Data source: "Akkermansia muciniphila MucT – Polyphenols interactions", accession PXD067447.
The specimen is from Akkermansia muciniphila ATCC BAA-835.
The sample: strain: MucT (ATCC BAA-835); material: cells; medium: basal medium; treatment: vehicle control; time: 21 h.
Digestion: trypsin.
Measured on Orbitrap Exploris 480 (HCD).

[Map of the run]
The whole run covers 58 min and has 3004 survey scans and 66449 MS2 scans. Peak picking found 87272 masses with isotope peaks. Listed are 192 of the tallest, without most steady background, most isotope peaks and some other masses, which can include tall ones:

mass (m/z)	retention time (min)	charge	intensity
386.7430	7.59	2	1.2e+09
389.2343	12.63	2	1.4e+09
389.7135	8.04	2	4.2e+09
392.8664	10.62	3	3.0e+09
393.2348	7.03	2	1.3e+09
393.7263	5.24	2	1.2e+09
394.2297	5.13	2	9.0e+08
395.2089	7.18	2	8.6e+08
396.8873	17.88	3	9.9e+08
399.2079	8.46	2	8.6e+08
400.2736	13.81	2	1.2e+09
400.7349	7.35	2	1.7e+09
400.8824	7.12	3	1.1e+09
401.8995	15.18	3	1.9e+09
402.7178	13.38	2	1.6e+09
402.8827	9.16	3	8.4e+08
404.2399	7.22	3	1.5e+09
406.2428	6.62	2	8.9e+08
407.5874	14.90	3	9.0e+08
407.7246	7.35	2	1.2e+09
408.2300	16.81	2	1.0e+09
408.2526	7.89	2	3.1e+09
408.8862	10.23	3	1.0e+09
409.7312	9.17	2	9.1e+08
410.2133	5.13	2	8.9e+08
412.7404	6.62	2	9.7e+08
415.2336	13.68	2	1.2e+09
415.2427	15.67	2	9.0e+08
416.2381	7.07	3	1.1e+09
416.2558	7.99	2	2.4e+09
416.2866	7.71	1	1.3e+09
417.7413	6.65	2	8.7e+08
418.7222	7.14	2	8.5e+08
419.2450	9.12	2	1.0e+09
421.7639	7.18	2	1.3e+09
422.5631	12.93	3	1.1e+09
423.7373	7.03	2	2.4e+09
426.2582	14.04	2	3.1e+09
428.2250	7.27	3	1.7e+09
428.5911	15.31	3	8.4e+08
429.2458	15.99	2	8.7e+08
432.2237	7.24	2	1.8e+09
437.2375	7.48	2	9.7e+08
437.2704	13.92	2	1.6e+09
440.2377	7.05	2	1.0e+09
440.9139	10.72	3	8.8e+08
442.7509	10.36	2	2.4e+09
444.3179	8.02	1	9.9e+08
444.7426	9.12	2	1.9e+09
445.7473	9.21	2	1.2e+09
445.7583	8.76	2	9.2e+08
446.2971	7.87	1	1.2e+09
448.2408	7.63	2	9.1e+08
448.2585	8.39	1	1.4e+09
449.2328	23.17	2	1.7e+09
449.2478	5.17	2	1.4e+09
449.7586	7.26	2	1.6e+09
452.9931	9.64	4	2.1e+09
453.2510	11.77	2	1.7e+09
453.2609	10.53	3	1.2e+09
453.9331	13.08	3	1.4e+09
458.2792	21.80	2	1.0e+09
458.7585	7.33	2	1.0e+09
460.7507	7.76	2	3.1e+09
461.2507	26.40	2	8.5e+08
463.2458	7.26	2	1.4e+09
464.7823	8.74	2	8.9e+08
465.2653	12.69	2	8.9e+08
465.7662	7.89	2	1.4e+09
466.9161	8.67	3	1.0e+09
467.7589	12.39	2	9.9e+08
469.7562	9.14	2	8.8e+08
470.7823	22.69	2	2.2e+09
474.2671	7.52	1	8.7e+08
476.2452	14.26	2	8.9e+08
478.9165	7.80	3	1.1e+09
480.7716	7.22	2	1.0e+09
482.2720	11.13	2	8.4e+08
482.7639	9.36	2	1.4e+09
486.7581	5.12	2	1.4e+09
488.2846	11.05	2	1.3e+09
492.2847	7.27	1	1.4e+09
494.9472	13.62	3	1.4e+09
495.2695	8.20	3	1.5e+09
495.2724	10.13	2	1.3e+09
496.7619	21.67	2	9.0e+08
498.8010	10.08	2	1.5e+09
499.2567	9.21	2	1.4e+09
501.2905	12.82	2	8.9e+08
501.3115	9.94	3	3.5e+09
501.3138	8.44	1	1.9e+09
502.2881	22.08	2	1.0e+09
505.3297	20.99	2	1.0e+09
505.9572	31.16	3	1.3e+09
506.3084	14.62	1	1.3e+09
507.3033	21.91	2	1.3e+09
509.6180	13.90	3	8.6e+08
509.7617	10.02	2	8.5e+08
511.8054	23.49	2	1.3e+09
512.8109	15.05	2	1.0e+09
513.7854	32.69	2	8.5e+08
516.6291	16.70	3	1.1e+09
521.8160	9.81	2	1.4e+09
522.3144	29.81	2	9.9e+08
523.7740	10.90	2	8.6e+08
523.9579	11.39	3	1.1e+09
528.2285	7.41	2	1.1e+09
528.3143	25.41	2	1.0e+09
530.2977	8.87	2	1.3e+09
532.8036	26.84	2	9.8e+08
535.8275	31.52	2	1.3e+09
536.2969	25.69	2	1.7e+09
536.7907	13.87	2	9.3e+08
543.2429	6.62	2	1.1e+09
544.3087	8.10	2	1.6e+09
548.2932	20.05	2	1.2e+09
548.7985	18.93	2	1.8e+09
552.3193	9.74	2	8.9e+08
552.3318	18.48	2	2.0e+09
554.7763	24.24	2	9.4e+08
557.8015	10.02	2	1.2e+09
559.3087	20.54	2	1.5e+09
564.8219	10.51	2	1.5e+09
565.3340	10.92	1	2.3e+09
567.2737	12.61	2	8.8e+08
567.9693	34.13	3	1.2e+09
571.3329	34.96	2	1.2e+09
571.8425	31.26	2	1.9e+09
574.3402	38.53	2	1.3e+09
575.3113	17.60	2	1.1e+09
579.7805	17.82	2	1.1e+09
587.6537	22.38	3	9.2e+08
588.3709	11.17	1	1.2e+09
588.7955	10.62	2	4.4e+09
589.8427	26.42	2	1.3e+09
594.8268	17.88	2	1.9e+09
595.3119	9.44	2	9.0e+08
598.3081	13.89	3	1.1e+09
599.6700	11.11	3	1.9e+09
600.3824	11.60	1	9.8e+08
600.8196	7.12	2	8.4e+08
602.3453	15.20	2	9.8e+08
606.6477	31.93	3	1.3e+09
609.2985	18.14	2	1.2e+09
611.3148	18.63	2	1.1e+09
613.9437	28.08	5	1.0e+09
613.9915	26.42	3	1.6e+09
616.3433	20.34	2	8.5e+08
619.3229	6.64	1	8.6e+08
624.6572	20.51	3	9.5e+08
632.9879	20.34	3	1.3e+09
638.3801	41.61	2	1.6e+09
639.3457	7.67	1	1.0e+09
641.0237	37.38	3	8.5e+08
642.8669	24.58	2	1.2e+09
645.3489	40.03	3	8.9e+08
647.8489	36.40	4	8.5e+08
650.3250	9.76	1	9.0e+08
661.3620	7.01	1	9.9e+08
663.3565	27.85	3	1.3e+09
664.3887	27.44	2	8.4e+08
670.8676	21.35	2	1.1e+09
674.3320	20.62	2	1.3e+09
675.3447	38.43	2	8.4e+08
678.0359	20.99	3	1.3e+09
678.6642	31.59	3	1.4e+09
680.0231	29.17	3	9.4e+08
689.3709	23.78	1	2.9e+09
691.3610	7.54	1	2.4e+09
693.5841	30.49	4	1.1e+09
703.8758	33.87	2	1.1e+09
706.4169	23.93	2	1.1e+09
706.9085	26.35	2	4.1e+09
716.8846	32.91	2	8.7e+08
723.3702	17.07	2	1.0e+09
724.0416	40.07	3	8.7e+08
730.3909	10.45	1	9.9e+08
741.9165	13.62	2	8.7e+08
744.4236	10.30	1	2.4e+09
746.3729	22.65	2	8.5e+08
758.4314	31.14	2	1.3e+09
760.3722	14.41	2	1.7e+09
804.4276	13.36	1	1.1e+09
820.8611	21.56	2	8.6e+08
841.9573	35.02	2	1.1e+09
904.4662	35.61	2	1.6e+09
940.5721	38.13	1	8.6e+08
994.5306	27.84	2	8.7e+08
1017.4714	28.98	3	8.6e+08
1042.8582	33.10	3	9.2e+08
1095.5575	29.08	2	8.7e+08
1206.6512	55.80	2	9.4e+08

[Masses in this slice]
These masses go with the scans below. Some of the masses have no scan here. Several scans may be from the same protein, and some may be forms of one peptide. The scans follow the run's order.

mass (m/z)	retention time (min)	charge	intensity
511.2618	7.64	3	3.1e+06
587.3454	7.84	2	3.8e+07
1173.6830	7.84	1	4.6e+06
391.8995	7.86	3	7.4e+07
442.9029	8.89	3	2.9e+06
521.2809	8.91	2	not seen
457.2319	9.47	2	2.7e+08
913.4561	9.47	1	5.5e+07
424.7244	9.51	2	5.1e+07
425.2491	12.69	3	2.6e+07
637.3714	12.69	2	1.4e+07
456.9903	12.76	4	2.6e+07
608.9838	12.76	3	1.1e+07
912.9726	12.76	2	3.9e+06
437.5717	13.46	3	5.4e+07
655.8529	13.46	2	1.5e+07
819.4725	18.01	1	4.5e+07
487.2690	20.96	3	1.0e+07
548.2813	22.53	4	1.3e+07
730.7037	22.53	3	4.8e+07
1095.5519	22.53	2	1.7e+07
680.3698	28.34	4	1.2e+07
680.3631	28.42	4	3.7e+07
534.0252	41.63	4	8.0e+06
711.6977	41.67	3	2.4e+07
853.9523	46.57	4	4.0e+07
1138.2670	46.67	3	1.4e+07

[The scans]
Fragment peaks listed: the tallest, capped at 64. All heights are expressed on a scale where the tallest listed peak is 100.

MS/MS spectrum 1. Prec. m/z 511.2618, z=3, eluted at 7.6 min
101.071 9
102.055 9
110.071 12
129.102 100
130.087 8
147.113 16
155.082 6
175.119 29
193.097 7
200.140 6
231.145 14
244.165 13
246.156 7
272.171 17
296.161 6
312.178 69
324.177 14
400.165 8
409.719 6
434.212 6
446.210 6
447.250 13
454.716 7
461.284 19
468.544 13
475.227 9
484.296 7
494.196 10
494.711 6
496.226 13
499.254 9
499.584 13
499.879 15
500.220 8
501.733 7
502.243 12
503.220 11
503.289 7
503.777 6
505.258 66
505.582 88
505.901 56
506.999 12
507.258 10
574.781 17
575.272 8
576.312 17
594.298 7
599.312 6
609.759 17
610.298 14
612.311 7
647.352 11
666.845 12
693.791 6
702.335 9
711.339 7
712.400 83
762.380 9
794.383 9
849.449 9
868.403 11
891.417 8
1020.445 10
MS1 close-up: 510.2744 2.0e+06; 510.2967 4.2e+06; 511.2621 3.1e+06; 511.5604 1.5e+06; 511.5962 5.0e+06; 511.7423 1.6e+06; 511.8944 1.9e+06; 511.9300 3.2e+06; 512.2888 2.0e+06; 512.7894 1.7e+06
What each peak is: 175.119 [y1 +R], 246.156 [y2 +A], 461.284 [y4 +SK], 231.145 [y4++], 576.312 [y5 +D], 647.352 [y6 +A], 324.177 [y6++], 762.380 [y7 +D], 891.417 [y8 +E], 446.210 [y8++], 1020.445 [y9 +E], 574.781 [y10++ +K], 610.298 [y11++ +A], 666.845 [y12++ +L], 501.733 [y9-H2O++], 296.161 [b3-NH3], 312.178 [b6-H2O++], 868.403 [b8-NH3], 434.212 [b8-H2O++], 101.071 [a1], 505.258 [p-H2O+++], 505.582 [p-NH3+++], 200.140 [int(AK)], 102.055 [imm. E]
Candidate peptides: {"QALAKEEDADSKAR": 0.99}

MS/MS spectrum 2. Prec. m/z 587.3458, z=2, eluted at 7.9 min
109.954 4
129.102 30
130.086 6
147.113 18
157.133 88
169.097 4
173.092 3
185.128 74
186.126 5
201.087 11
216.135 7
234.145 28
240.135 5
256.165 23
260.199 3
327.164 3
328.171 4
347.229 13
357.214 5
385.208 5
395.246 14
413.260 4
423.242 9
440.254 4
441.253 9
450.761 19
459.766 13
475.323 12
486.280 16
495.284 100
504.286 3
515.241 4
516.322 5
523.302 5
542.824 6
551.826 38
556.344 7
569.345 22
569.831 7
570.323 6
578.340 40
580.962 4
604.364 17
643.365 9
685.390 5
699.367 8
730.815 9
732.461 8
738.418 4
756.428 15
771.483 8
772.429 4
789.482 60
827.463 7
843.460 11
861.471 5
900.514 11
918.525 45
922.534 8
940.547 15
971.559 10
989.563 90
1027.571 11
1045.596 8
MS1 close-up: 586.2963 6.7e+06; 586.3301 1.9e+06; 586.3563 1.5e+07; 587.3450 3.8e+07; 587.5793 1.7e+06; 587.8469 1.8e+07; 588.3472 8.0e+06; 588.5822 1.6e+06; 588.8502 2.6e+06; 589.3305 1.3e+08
What each peak is: 147.113 [y1 +K], 234.145 [y2 +S], 347.229 [y3 +L], 475.323 [y4 +K], 604.364 [y5 +E], 732.461 [y6 +K], 789.482 [y7 +G], 395.246 [y7++], 918.525 [y8 +E], 459.766 [y8++], 989.563 [y9 +A], 495.284 [y9++], 551.826 [y10++ +L], 185.128 [b2 +AL], 256.165 [b3 +A], 385.208 [b4 +E], 570.323 [b6 +GK], 699.367 [b7 +E], 827.463 [b8 +K], 940.547 [b9 +L], 1027.571 [b10 +S], 129.102 [y1-H2O], 130.086 [y1-NH3], 216.135 [y2-H2O], 900.514 [y8-H2O], 450.761 [y8-H2O++], 971.559 [y9-H2O], 486.280 [y9-H2O++], 542.824 [y10-H2O++], 922.534 [b9-H2O], 157.133 [a2], 357.214 [a4], 578.340 [p-H2O++], 173.092 [int(AE-CO)], 201.087 [int(AE)]
Candidate peptides: {"ALAEGKEKLSK": 0.99}

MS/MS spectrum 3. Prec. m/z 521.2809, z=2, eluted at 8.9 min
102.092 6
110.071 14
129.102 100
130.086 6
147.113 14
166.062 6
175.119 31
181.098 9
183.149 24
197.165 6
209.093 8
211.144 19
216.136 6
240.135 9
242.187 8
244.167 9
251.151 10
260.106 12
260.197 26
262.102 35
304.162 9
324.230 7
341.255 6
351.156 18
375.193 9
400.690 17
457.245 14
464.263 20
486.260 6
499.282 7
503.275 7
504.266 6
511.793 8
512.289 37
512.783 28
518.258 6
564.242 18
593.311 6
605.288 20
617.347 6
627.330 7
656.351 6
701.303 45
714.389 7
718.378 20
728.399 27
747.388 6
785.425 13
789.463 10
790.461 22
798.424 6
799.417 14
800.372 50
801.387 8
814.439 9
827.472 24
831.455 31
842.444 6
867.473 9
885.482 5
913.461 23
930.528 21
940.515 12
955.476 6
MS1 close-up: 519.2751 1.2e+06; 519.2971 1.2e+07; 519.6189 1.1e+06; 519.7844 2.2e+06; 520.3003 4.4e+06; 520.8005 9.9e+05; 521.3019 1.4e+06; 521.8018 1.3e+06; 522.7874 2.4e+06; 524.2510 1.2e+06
What each peak is: 175.119 [y1 +R], 304.162 [y2 +E], 564.242 [y4 +ME], 701.303 [y5 +H], 351.156 [y5++], 800.372 [y6 +V], 400.690 [y6++], 913.461 [y7 +L], 242.187 [b2 +KL], 341.255 [b3 +V], 324.230 [b3-NH3], 110.071 [imm. H]
Candidate peptides: {"KLVHMEER": 0.99}

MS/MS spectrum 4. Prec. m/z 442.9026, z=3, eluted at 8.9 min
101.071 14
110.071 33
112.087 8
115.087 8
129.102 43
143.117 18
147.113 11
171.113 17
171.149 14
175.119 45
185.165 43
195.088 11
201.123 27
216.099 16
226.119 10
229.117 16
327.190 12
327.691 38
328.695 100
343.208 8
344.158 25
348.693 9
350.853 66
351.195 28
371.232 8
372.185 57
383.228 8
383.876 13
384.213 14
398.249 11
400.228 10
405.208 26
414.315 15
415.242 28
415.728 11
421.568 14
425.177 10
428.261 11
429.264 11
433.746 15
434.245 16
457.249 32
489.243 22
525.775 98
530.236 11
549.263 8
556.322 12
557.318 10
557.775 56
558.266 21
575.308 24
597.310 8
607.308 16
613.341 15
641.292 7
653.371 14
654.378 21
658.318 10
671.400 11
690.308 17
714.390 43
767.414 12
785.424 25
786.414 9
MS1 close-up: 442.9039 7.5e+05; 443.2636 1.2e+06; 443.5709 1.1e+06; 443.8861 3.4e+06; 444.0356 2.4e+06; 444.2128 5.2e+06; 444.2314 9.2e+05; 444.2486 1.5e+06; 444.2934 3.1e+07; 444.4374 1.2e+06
What each peak is: 175.119 [y1 +R], 415.728 [y7++], 489.243 [y8++ +M[Oxidation]], 557.775 [y9++ +H], 372.185 [y9+++], 607.308 [y10++ +V], 405.208 [y10+++], 398.249 [y4-H2O], 457.249 [y8-CH4SO++], 525.775 [y9-CH4SO++], 549.263 [y9-NH3++], 575.308 [y10-CH4SO++], 185.165 [a2], 421.568 [p-CH4SO+++], 110.071 [imm. H], 112.087 [imm. R-NH3]
Candidate peptides: {"LVHM[Oxidation]EERLGAR": 0.99}

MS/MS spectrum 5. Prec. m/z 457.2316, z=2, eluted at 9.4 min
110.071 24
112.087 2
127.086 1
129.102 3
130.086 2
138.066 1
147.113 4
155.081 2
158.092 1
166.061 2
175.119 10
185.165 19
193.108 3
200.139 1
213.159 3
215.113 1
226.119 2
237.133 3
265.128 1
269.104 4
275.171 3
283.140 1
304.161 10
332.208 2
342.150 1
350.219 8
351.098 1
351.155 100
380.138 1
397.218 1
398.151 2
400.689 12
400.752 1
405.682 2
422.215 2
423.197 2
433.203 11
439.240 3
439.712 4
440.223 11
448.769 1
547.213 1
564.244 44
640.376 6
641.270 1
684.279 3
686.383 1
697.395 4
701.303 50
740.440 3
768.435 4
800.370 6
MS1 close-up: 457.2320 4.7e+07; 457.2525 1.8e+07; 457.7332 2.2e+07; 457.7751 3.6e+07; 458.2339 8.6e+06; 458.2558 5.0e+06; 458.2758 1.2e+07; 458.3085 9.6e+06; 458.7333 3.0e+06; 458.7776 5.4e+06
Compared with scan 3, the neutral mass is about 128.10 Da lighter. Shared peaks include scan 3's y1, y2, y4, y5, y5++, y6 and y6++. Moved by the same mass: scan 3's b3 to 213.159 (b2 here).
What each peak is: 175.119 [y1 +R], 304.161 [y2 +E], 433.203 [y3 +E], 564.244 [y4 +M], 701.303 [y5 +H], 351.155 [y5++], 800.370 [y6 +V], 400.689 [y6++], 213.159 [b2 +LV], 350.219 [b3 +H], 158.092 [y1-NH3], 547.213 [y4-NH3], 684.279 [y5-NH3], 342.150 [y5-H2O++], 332.208 [b3-H2O], 185.165 [a2], 237.133 [int(VH)], 269.104 [int(HM)], 380.138 [int(HME-H2O)], 398.151 [int(HME)], 110.071 [imm. H], 112.087 [imm. R-NH3]
Candidate peptides: {"LVHMEER": 0.99}
Probably mixed in: LRAAIDGAK/2 at m/z 457.77, with 147.113 [y1], 275.171 [y3], 640.376 [b6], 697.395 [b7], 768.435 [b8]

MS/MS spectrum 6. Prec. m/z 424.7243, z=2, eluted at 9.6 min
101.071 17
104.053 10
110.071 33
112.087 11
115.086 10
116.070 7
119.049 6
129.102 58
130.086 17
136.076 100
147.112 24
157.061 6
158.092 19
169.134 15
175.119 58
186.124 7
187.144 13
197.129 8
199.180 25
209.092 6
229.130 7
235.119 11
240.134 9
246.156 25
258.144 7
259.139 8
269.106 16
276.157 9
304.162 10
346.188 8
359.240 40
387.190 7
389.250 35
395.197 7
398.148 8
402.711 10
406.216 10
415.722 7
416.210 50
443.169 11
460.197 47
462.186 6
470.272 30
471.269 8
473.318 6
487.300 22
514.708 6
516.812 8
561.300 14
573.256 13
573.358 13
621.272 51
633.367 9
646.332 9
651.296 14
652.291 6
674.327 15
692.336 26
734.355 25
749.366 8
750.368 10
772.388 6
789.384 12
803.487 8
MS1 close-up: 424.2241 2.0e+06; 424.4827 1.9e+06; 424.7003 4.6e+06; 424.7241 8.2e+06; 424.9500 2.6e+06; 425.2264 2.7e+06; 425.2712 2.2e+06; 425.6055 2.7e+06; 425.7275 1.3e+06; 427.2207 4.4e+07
What each peak is: 175.119 [y1 +R], 389.250 [y3 +LT], 561.300 [y5 +GD], 692.336 [y6 +M], 460.197 [b4], 674.327 [b6 +LT], 158.092 [y1-NH3], 259.139 [y2-NH3], 443.169 [b4-NH3], 646.332 [a6], 415.722 [p-H2O++], 416.210 [p-NH3++], 387.190 [int(GDLT)], 104.053 [imm. M], 112.087 [imm. R-NH3]
Candidate peptides: {"RMGDLTR": 0.90}

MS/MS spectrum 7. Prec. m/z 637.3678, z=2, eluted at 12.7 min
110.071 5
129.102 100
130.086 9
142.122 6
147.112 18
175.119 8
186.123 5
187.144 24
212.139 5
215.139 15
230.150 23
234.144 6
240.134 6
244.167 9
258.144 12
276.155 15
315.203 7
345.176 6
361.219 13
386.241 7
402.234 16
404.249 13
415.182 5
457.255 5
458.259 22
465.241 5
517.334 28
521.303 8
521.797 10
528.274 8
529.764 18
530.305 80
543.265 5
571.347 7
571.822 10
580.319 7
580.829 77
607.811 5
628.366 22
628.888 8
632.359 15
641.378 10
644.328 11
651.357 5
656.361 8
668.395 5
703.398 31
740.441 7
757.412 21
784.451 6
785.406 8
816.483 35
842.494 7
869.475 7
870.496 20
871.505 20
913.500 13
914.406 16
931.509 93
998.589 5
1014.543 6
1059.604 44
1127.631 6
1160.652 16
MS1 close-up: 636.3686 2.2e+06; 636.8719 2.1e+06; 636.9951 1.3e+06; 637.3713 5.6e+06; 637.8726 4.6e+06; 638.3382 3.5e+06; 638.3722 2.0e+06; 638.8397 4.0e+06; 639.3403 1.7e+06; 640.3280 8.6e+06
What each peak is: 147.112 [y1 +K], 276.155 [y2 +E], 404.249 [y3 +K], 517.334 [y4 +L], 632.359 [y5 +D], 703.398 [y6 +A], 816.483 [y7 +L], 931.509 [y8 +D], 1059.604 [y9 +K], 530.305 [y9++], 1160.652 [y10 +T], 580.829 [y10++], 215.139 [b2 +IT], 458.259 [b4 +KD], 571.347 [b5 +L], 757.412 [b7 +AD], 870.496 [b8 +L], 998.589 [b9 +K], 1127.631 [b10 +E], 129.102 [y1-H2O], 130.086 [y1-NH3], 258.144 [y2-H2O], 386.241 [y3-H2O], 913.500 [y8-H2O], 457.255 [y8-H2O++], 521.303 [y9-H2O++], 521.797 [y9-NH3++], 571.822 [y10-H2O++], 187.144 [a2], 842.494 [a8], 628.366 [p-H2O++], 212.139 [int(TK-H2O)], 230.150 [int(TK)], 345.176 [int(TKD)], 415.182 [int(DLAD)], 871.505 [b8 M+1]
Candidate peptides: {"ITKDLADLKEK": 0.90}

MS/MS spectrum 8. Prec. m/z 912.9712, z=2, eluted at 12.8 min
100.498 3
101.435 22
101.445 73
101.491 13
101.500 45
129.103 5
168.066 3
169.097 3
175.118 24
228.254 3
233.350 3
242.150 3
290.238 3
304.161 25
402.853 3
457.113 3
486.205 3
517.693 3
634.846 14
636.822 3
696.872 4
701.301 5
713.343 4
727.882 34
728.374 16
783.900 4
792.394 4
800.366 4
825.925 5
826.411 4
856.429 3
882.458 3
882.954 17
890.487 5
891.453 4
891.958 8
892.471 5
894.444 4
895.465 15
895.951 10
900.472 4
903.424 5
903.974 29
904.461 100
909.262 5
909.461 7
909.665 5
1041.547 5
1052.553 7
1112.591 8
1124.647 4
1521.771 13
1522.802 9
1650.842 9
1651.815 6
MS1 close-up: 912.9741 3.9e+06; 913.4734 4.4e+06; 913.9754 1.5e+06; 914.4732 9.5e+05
Relative to scan 3, this peptide measures about 783.38 Da heavier. The peaks in common include that scan's y1, y2, y5 and y6. Shifted by that mass, divided by the ion's charge: scan 3's b3 to 1124.647 (b10 here), y6++ to 792.394 (y13++ here).
What each peak is: 175.118 [y1 +R], 304.161 [y2 +E], 701.301 [y5 +HME], 800.366 [y6 +V], 1041.547 [y8 +KL], 1112.591 [y9 +A], 634.846 [y10++ +R], 727.882 [y12++ +GE], 792.394 [y13++ +E], 856.429 [y14++ +Q], 242.150 [b2 +LQ], 1124.647 [b10], 696.872 [b12++ +HM], 1521.771 [b13 +E], 1650.842 [b14 +E], 825.925 [b14++], 783.900 [y13-NH3++], 895.465 [b8-NH3], 903.974 [p-H2O++], 904.461 [p-NH3++]
Candidate peptides: {"LQEGERAKLVHMEER": 0.99}

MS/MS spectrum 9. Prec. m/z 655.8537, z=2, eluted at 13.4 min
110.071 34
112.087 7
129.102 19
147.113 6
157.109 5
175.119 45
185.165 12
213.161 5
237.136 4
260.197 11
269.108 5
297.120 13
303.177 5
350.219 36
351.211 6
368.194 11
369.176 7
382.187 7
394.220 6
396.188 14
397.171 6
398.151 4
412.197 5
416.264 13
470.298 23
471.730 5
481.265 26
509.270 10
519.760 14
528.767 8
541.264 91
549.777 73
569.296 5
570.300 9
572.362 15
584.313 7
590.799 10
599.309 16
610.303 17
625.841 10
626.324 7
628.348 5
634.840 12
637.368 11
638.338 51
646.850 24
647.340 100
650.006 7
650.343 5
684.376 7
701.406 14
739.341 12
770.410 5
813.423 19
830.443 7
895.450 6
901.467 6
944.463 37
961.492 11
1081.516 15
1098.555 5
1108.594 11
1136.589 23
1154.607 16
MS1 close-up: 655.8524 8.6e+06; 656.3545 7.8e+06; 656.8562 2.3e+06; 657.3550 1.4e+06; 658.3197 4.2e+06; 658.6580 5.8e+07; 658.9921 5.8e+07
Relative to scan 4, the neutral mass is about 15.99 Da lighter. Shared peaks include that scan's y1. Shifted by that mass, divided by the ion's charge: that scan's y9++ to 549.777, y10++ to 599.309.
What each peak is: 175.119 [y1 +R], 303.177 [y3 +GA], 416.264 [y4 +L], 572.362 [y5 +R], 701.406 [y6 +E], 351.211 [y6++], 830.443 [y7 +E], 961.492 [y8 +M], 1098.555 [y9 +H], 549.777 [y9++], 599.309 [y10++ +V], 213.161 [b2 +LV], 350.219 [b3 +H], 481.265 [b4 +M], 610.303 [b5 +E], 739.341 [b6 +E], 895.450 [b7 +R], 1136.589 [b10 +LGA], 157.109 [y1-H2O], 684.376 [y6-NH3], 813.423 [y7-NH3], 944.463 [y8-NH3], 1081.516 [y9-NH3], 541.264 [y9-NH3++], 590.799 [y10-NH3++], 185.165 [a2], 1108.594 [a10], 646.850 [p-H2O++], 647.340 [p-NH3++], 237.136 [int(VH)], 269.108 [int(HM)], 398.151 [int(HME)], 110.071 [imm. H], 112.087 [imm. R-NH3]
Candidate peptides: {"LVHMEERLGAR": 0.99}

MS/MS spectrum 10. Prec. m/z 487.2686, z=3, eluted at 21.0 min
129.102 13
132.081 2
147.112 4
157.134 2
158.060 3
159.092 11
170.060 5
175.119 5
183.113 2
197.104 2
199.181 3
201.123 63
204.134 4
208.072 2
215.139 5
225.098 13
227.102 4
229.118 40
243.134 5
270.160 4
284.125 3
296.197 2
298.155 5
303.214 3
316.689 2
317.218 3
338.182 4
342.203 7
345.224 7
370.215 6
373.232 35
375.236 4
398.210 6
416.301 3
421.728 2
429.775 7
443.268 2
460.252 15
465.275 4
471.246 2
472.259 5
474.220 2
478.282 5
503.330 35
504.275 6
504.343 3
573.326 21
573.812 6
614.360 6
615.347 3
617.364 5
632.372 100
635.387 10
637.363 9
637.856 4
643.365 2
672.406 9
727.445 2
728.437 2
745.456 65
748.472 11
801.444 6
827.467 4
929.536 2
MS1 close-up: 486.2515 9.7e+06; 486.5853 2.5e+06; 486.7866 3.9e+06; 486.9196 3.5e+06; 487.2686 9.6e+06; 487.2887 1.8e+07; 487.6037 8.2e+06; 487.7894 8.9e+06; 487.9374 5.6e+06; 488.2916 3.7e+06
What each peak is: 175.119 [y1 +R], 345.224 [y3 +AV], 460.252 [y4 +D], 573.326 [y5 +L], 672.406 [y6 +V], 801.444 [y7 +E], 929.536 [y8 +K], 465.275 [y8++], 637.363 [y11++ +KSE], 298.155 [b2-NH3], 159.092 [imm. W]
Candidate peptides: {"WKSEKEVLDAVR": 0.90}

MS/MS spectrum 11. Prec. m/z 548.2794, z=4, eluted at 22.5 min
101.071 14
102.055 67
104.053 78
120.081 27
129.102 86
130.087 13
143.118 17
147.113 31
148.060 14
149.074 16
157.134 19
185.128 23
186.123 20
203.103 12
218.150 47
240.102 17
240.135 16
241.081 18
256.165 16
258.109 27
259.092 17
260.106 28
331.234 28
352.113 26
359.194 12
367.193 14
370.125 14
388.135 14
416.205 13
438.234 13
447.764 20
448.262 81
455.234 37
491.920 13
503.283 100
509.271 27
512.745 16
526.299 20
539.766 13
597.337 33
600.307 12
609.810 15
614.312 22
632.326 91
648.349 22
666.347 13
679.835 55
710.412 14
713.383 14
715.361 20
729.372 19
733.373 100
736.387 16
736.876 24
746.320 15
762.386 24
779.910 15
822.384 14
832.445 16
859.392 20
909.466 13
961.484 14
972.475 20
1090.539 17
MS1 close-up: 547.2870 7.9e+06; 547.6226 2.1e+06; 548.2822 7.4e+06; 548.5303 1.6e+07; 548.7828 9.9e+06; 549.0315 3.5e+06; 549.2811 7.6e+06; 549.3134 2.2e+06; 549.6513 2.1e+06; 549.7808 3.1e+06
What each peak is: 147.113 [y1 +K], 218.150 [y2 +A], 331.234 [y3 +I], 503.283 [y5 +GD], 632.326 [y6 +E], 733.373 [y7 +T], 367.193 [y7++], 832.445 [y8 +V], 961.484 [y9 +E], 1090.539 [y10 +E], 609.810 [y11++ +K], 666.347 [y12++ +L], 779.910 [y15++ +GGL], 260.106 [b2 +MQ], 746.320 [b7], 859.392 [b8 +L], 972.475 [b9 +L], 679.835 [b12++ +KEE], 729.372 [b13++ +V], 129.102 [y1-H2O], 130.087 [y1-NH3], 614.312 [y6-H2O], 715.361 [y7-H2O], 157.134 [int(IA-CO)], 185.128 [int(IA)], 241.081 [int(EE-H2O)], 259.092 [int(EE)], 101.071 [imm. Q], 102.055 [imm. E], 104.053 [imm. M]
Candidate peptides: {"MQKEDGGLLKEEVTEGDIAK": 0.99}

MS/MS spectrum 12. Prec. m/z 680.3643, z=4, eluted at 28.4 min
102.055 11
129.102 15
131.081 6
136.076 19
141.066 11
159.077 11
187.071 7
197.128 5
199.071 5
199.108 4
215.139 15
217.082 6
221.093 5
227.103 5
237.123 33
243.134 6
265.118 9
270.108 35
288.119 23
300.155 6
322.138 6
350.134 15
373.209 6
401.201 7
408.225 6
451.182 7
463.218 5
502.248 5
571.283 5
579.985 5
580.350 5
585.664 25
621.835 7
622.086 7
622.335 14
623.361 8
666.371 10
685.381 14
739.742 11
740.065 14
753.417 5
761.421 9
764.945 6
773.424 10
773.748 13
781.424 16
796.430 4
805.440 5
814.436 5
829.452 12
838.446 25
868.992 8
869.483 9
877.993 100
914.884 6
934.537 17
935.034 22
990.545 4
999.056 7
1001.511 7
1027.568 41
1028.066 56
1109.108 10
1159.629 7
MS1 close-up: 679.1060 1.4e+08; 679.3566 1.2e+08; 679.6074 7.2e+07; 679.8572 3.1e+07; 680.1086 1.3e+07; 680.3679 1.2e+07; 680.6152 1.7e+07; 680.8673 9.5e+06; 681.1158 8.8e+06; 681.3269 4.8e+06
What each peak is: 764.945 [y14++], 877.993 [y16++ +PE], 585.664 [y16+++], 934.537 [y17++ +L], 623.361 [y17+++], 999.056 [y18++ +E], 666.371 [y18+++], 1027.568 [y19++ +G], 685.381 [y19+++], 1109.108 [y20++ +Y], 739.742 [y20+++], 1159.629 [y21++ +T], 773.424 [y21+++], 159.077 [b2 +AS], 288.119 [b3 +E], 401.201 [b4 +I], 502.248 [b5 +T], 129.102 [y1-H2O], 868.992 [y16-H2O++], 869.483 [y16-NH3++], 990.545 [y18-NH3++], 141.066 [b2-H2O], 270.108 [b3-H2O], 131.081 [a2], 373.209 [a4], 187.071 [int(GE)], 197.128 [int(IT-H2O)], 199.071 [int(SE-H2O)], 199.108 [int(PE-CO)], 215.139 [int(IT)], 217.082 [int(SE)], 221.093 [int(YG)], 227.103 [int(PE)], 237.123 [int(TY-CO)], 243.134 [int(EI)], 265.118 [int(TY)], 300.155 [int(GEL)], 322.138 [int(TYG)], 350.134 [int(YGE)], 451.182 [int(TYGE)], 463.218 [int(YGEL)], 102.055 [imm. E], 136.076 [imm. Y], 935.034 [y17++ M+1], 1028.066 [y19++ M+1]
Candidate peptides: {"ASEITYGELPEAQRALAEGKEKLSK": 0.90}

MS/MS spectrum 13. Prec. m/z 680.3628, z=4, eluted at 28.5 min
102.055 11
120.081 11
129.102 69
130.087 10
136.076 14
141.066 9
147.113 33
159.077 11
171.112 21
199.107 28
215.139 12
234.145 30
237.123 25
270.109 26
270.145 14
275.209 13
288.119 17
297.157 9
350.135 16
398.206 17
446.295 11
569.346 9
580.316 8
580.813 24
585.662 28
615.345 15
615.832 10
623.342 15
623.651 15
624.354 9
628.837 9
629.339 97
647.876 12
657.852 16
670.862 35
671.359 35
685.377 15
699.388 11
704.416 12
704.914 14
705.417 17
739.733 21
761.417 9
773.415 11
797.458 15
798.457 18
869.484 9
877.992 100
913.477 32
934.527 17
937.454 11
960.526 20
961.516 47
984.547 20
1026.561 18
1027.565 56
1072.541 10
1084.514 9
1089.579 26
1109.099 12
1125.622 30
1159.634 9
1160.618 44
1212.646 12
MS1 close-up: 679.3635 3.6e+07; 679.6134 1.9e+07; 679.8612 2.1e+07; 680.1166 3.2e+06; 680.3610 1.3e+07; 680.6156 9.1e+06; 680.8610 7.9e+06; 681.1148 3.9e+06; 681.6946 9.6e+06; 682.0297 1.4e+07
The same precursor as scan 12 and at about the same time. The peaks in common include scan 12's y16++, y16+++, y17++, y19++, y19+++, y20++, y20+++ and y21+++.
What each peak is: 147.113 [y1 +K], 234.145 [y2 +S], 877.992 [y16++], 585.662 [y16+++], 934.527 [y17++ +L], 1027.565 [y19++ +GE], 685.377 [y19+++], 1109.099 [y20++ +Y], 739.733 [y20+++], 773.415 [y21+++ +T], 159.077 [b2 +AS], 288.119 [b3 +E], 129.102 [y1-H2O], 130.087 [y1-NH3], 869.484 [y16-NH3++], 141.066 [b2-H2O], 270.109 [b3-H2O], 350.135 [int(YGE)], 102.055 [imm. E], 136.076 [imm. Y]
Candidate peptides: {"ASEITYGELPEAQRALAEGKEKLSK": 0.90}

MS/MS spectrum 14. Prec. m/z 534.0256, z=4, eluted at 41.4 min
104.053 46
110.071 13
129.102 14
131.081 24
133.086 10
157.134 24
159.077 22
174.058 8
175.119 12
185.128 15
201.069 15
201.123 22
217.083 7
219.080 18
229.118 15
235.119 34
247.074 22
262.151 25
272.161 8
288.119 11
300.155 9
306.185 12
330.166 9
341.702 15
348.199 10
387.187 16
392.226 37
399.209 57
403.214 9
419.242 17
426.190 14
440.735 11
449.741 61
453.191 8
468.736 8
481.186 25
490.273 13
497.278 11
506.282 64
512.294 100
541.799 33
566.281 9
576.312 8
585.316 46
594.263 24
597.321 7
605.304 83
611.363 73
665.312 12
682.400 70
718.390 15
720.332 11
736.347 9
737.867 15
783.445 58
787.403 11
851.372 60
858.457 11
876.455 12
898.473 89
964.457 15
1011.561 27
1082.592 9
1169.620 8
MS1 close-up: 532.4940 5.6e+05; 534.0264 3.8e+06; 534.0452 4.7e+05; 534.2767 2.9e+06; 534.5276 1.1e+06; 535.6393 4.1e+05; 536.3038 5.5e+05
Against scan 13, the neutral mass is about 585.35 Da lighter. The peaks in common include scan 13's b2 and b3. Moved by the same mass, divided by the ion's charge: that scan's y16++ to 585.316 (y11++ here).
What each peak is: 1169.620 [y11], 585.316 [y11++], 159.077 [b2 +AS], 288.119 [b3 +E], 665.312 [b6 +ITY], 851.372 [b8 +GE], 964.457 [b9 +L], 129.102 [y1-H2O], 387.187 [y4-NH3], 576.312 [y11-H2O++], 131.081 [a2]
Candidate peptides: {"ASEITYGELPEAQRALAEGK": 0.90}

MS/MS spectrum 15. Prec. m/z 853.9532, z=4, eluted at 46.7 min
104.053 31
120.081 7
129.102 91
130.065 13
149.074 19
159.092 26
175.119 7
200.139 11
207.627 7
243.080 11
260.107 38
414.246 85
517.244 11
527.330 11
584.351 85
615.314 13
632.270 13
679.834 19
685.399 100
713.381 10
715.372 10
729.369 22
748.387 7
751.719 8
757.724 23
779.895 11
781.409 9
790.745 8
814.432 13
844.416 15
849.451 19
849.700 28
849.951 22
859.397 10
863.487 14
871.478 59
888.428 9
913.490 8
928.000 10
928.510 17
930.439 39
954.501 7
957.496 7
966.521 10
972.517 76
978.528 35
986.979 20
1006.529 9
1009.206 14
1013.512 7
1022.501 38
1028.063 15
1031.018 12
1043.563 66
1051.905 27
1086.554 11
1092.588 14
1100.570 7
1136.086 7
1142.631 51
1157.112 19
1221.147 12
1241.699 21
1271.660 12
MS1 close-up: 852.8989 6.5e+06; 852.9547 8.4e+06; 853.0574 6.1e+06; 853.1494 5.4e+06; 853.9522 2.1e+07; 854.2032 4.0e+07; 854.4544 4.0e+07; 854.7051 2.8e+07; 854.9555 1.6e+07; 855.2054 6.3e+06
Relative to scan 11, the neutral mass is about 1222.70 Da heavier. The peaks in common include that scan's b2, b8, b12++ and b13++. Shifted by that mass, divided by the ion's charge: scan 11's y7++ to 978.528 (y19++ here).
What each peak is: 175.119 [y1 +R], 414.246 [y4 +PAA], 207.627 [y4++], 527.330 [y5 +I], 584.351 [y6 +G], 685.399 [y7 +T], 871.478 [y8 +W], 972.517 [y9 +T], 1043.563 [y10 +A], 1142.631 [y11 +V], 1241.699 [y12 +V], 863.487 [y17++], 928.000 [y18++ +E], 978.528 [y19++ +T], 1028.063 [y20++ +V], 1092.588 [y21++ +E], 1157.112 [y22++ +E], 1009.206 [y29+++], 1051.905 [y30+++ +K], 260.107 [b2 +MQ], 517.244 [b4 +KE], 632.270 [b5 +D], 859.397 [b8 +GGL], 1100.570 [b10 +LK], 615.314 [b11++ +E], 679.834 [b12++ +E], 729.369 [b13++ +V], 779.895 [b14++ +T], 844.416 [b15++ +E], 930.439 [b17++ +GD], 986.979 [b18++ +I], 1022.501 [b19++ +A], 1086.554 [b20++ +K], 1136.086 [b21++ +V], 757.724 [b21+++], 790.745 [b22+++ +V], 814.432 [b23+++ +A], 1271.660 [b24++ +T], 243.080 [b2-NH3], 849.451 [p-H2O++++], 849.700 [p-NH3++++], 200.139 [int(AK)], 104.053 [imm. M], 159.092 [imm. W], 849.951 [p-NH3++++ M+1], 928.510 [y18++ M+1]
Candidate peptides: {"MQKEDGGLLKEEVTEGDIAKVVATWTGIPAAR": 0.99}

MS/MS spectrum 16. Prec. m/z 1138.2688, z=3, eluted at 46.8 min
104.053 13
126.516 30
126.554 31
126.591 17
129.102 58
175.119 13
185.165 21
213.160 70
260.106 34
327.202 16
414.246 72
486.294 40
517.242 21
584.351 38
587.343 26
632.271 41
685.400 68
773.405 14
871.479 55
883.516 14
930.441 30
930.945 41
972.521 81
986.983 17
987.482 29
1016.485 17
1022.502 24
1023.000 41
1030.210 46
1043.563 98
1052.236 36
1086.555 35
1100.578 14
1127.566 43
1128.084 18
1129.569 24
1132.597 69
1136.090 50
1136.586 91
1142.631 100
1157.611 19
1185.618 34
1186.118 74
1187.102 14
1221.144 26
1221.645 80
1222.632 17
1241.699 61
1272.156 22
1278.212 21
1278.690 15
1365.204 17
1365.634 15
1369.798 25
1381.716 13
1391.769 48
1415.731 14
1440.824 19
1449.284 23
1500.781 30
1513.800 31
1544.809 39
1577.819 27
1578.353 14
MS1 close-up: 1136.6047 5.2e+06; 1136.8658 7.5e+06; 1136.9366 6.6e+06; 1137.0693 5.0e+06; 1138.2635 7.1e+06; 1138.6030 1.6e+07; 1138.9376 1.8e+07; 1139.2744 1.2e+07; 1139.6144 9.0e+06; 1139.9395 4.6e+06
The same neutral mass as scan 15, in a different charge state and at about the same time. The peaks in common include scan 15's y4, y6, y7, y8, y9, y10, y11 and y12.
What each peak is: 175.119 [y1 +R], 414.246 [y4 +PAA], 584.351 [y6 +GI], 685.400 [y7 +T], 871.479 [y8 +W], 972.521 [y9 +T], 1043.563 [y10 +A], 1142.631 [y11 +V], 1241.699 [y12 +V], 1369.798 [y13 +K], 1440.824 [y14 +A], 260.106 [b2 +MQ], 517.242 [b4 +KE], 632.271 [b5 +D], 1100.578 [b10], 930.441 [b17++], 986.983 [b18++ +I], 1022.502 [b19++ +A], 1086.555 [b20++ +K], 1136.090 [b21++ +V], 1185.618 [b22++ +V], 1221.144 [b23++ +A], 1127.566 [b21-NH3++], 1132.597 [p-NH3+++], 104.053 [imm. M], 930.945 [b17++ M+1], 987.482 [b18++ M+1], 1023.000 [b19++ M+1], 1136.586 [b21++ M+1], 1186.118 [b22++ M+1]
Candidate peptides: {"MQKEDGGLLKEEVTEGDIAKVVATWTGIPAAR": 0.99}

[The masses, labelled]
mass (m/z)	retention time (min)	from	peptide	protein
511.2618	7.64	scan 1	QALAKEEDADSKAR	clpB
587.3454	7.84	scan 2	ALAEGKEKLSK	clpB
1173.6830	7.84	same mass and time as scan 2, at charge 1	ALAEGKEKLSK	clpB
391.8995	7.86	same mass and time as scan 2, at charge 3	ALAEGKEKLSK	clpB
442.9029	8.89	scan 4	LVHM[Oxidation]EERLGAR	clpB
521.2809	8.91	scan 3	KLVHMEER	clpB
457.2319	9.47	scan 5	LVHMEER	clpB
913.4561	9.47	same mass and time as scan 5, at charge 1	LVHMEER	clpB
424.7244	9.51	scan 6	RMGDLTR	clpB
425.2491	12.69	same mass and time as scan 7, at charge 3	ITKDLADLKEK	clpB
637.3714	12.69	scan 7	ITKDLADLKEK	clpB
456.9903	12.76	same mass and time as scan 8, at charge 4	LQEGERAKLVHMEER	clpB
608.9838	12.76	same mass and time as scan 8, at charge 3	LQEGERAKLVHMEER	clpB
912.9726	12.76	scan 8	LQEGERAKLVHMEER	clpB
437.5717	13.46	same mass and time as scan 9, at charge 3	LVHMEERLGAR	clpB
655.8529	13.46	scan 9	LVHMEERLGAR	clpB
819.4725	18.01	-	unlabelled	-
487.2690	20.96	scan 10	WKSEKEVLDAVR	clpB
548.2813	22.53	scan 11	MQKEDGGLLKEEVTEGDIAK	clpB
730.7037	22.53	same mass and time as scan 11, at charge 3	MQKEDGGLLKEEVTEGDIAK	clpB
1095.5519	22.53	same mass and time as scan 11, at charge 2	MQKEDGGLLKEEVTEGDIAK	clpB
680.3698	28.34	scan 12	ASEITYGELPEAQRALAEGKEKLSK	clpB
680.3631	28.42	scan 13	ASEITYGELPEAQRALAEGKEKLSK	clpB
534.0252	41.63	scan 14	ASEITYGELPEAQRALAEGK	clpB
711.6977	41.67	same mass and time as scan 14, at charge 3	ASEITYGELPEAQRALAEGK	clpB
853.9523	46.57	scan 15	MQKEDGGLLKEEVTEGDIAKVVATWTGIPAAR	clpB
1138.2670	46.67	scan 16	MQKEDGGLLKEEVTEGDIAKVVATWTGIPAAR	clpB

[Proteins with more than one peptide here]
- Scans 1, 2, 3, 4, 5, 6, 7, 8, 9, 10, 11, 12, 13, 14, 15 and 16: 13 peptides of Chaperone protein ClpB (clpB, B2UQD4). These scans cover residues 426-439, 443-453, 461-472 and 490-572 of its 860 residues.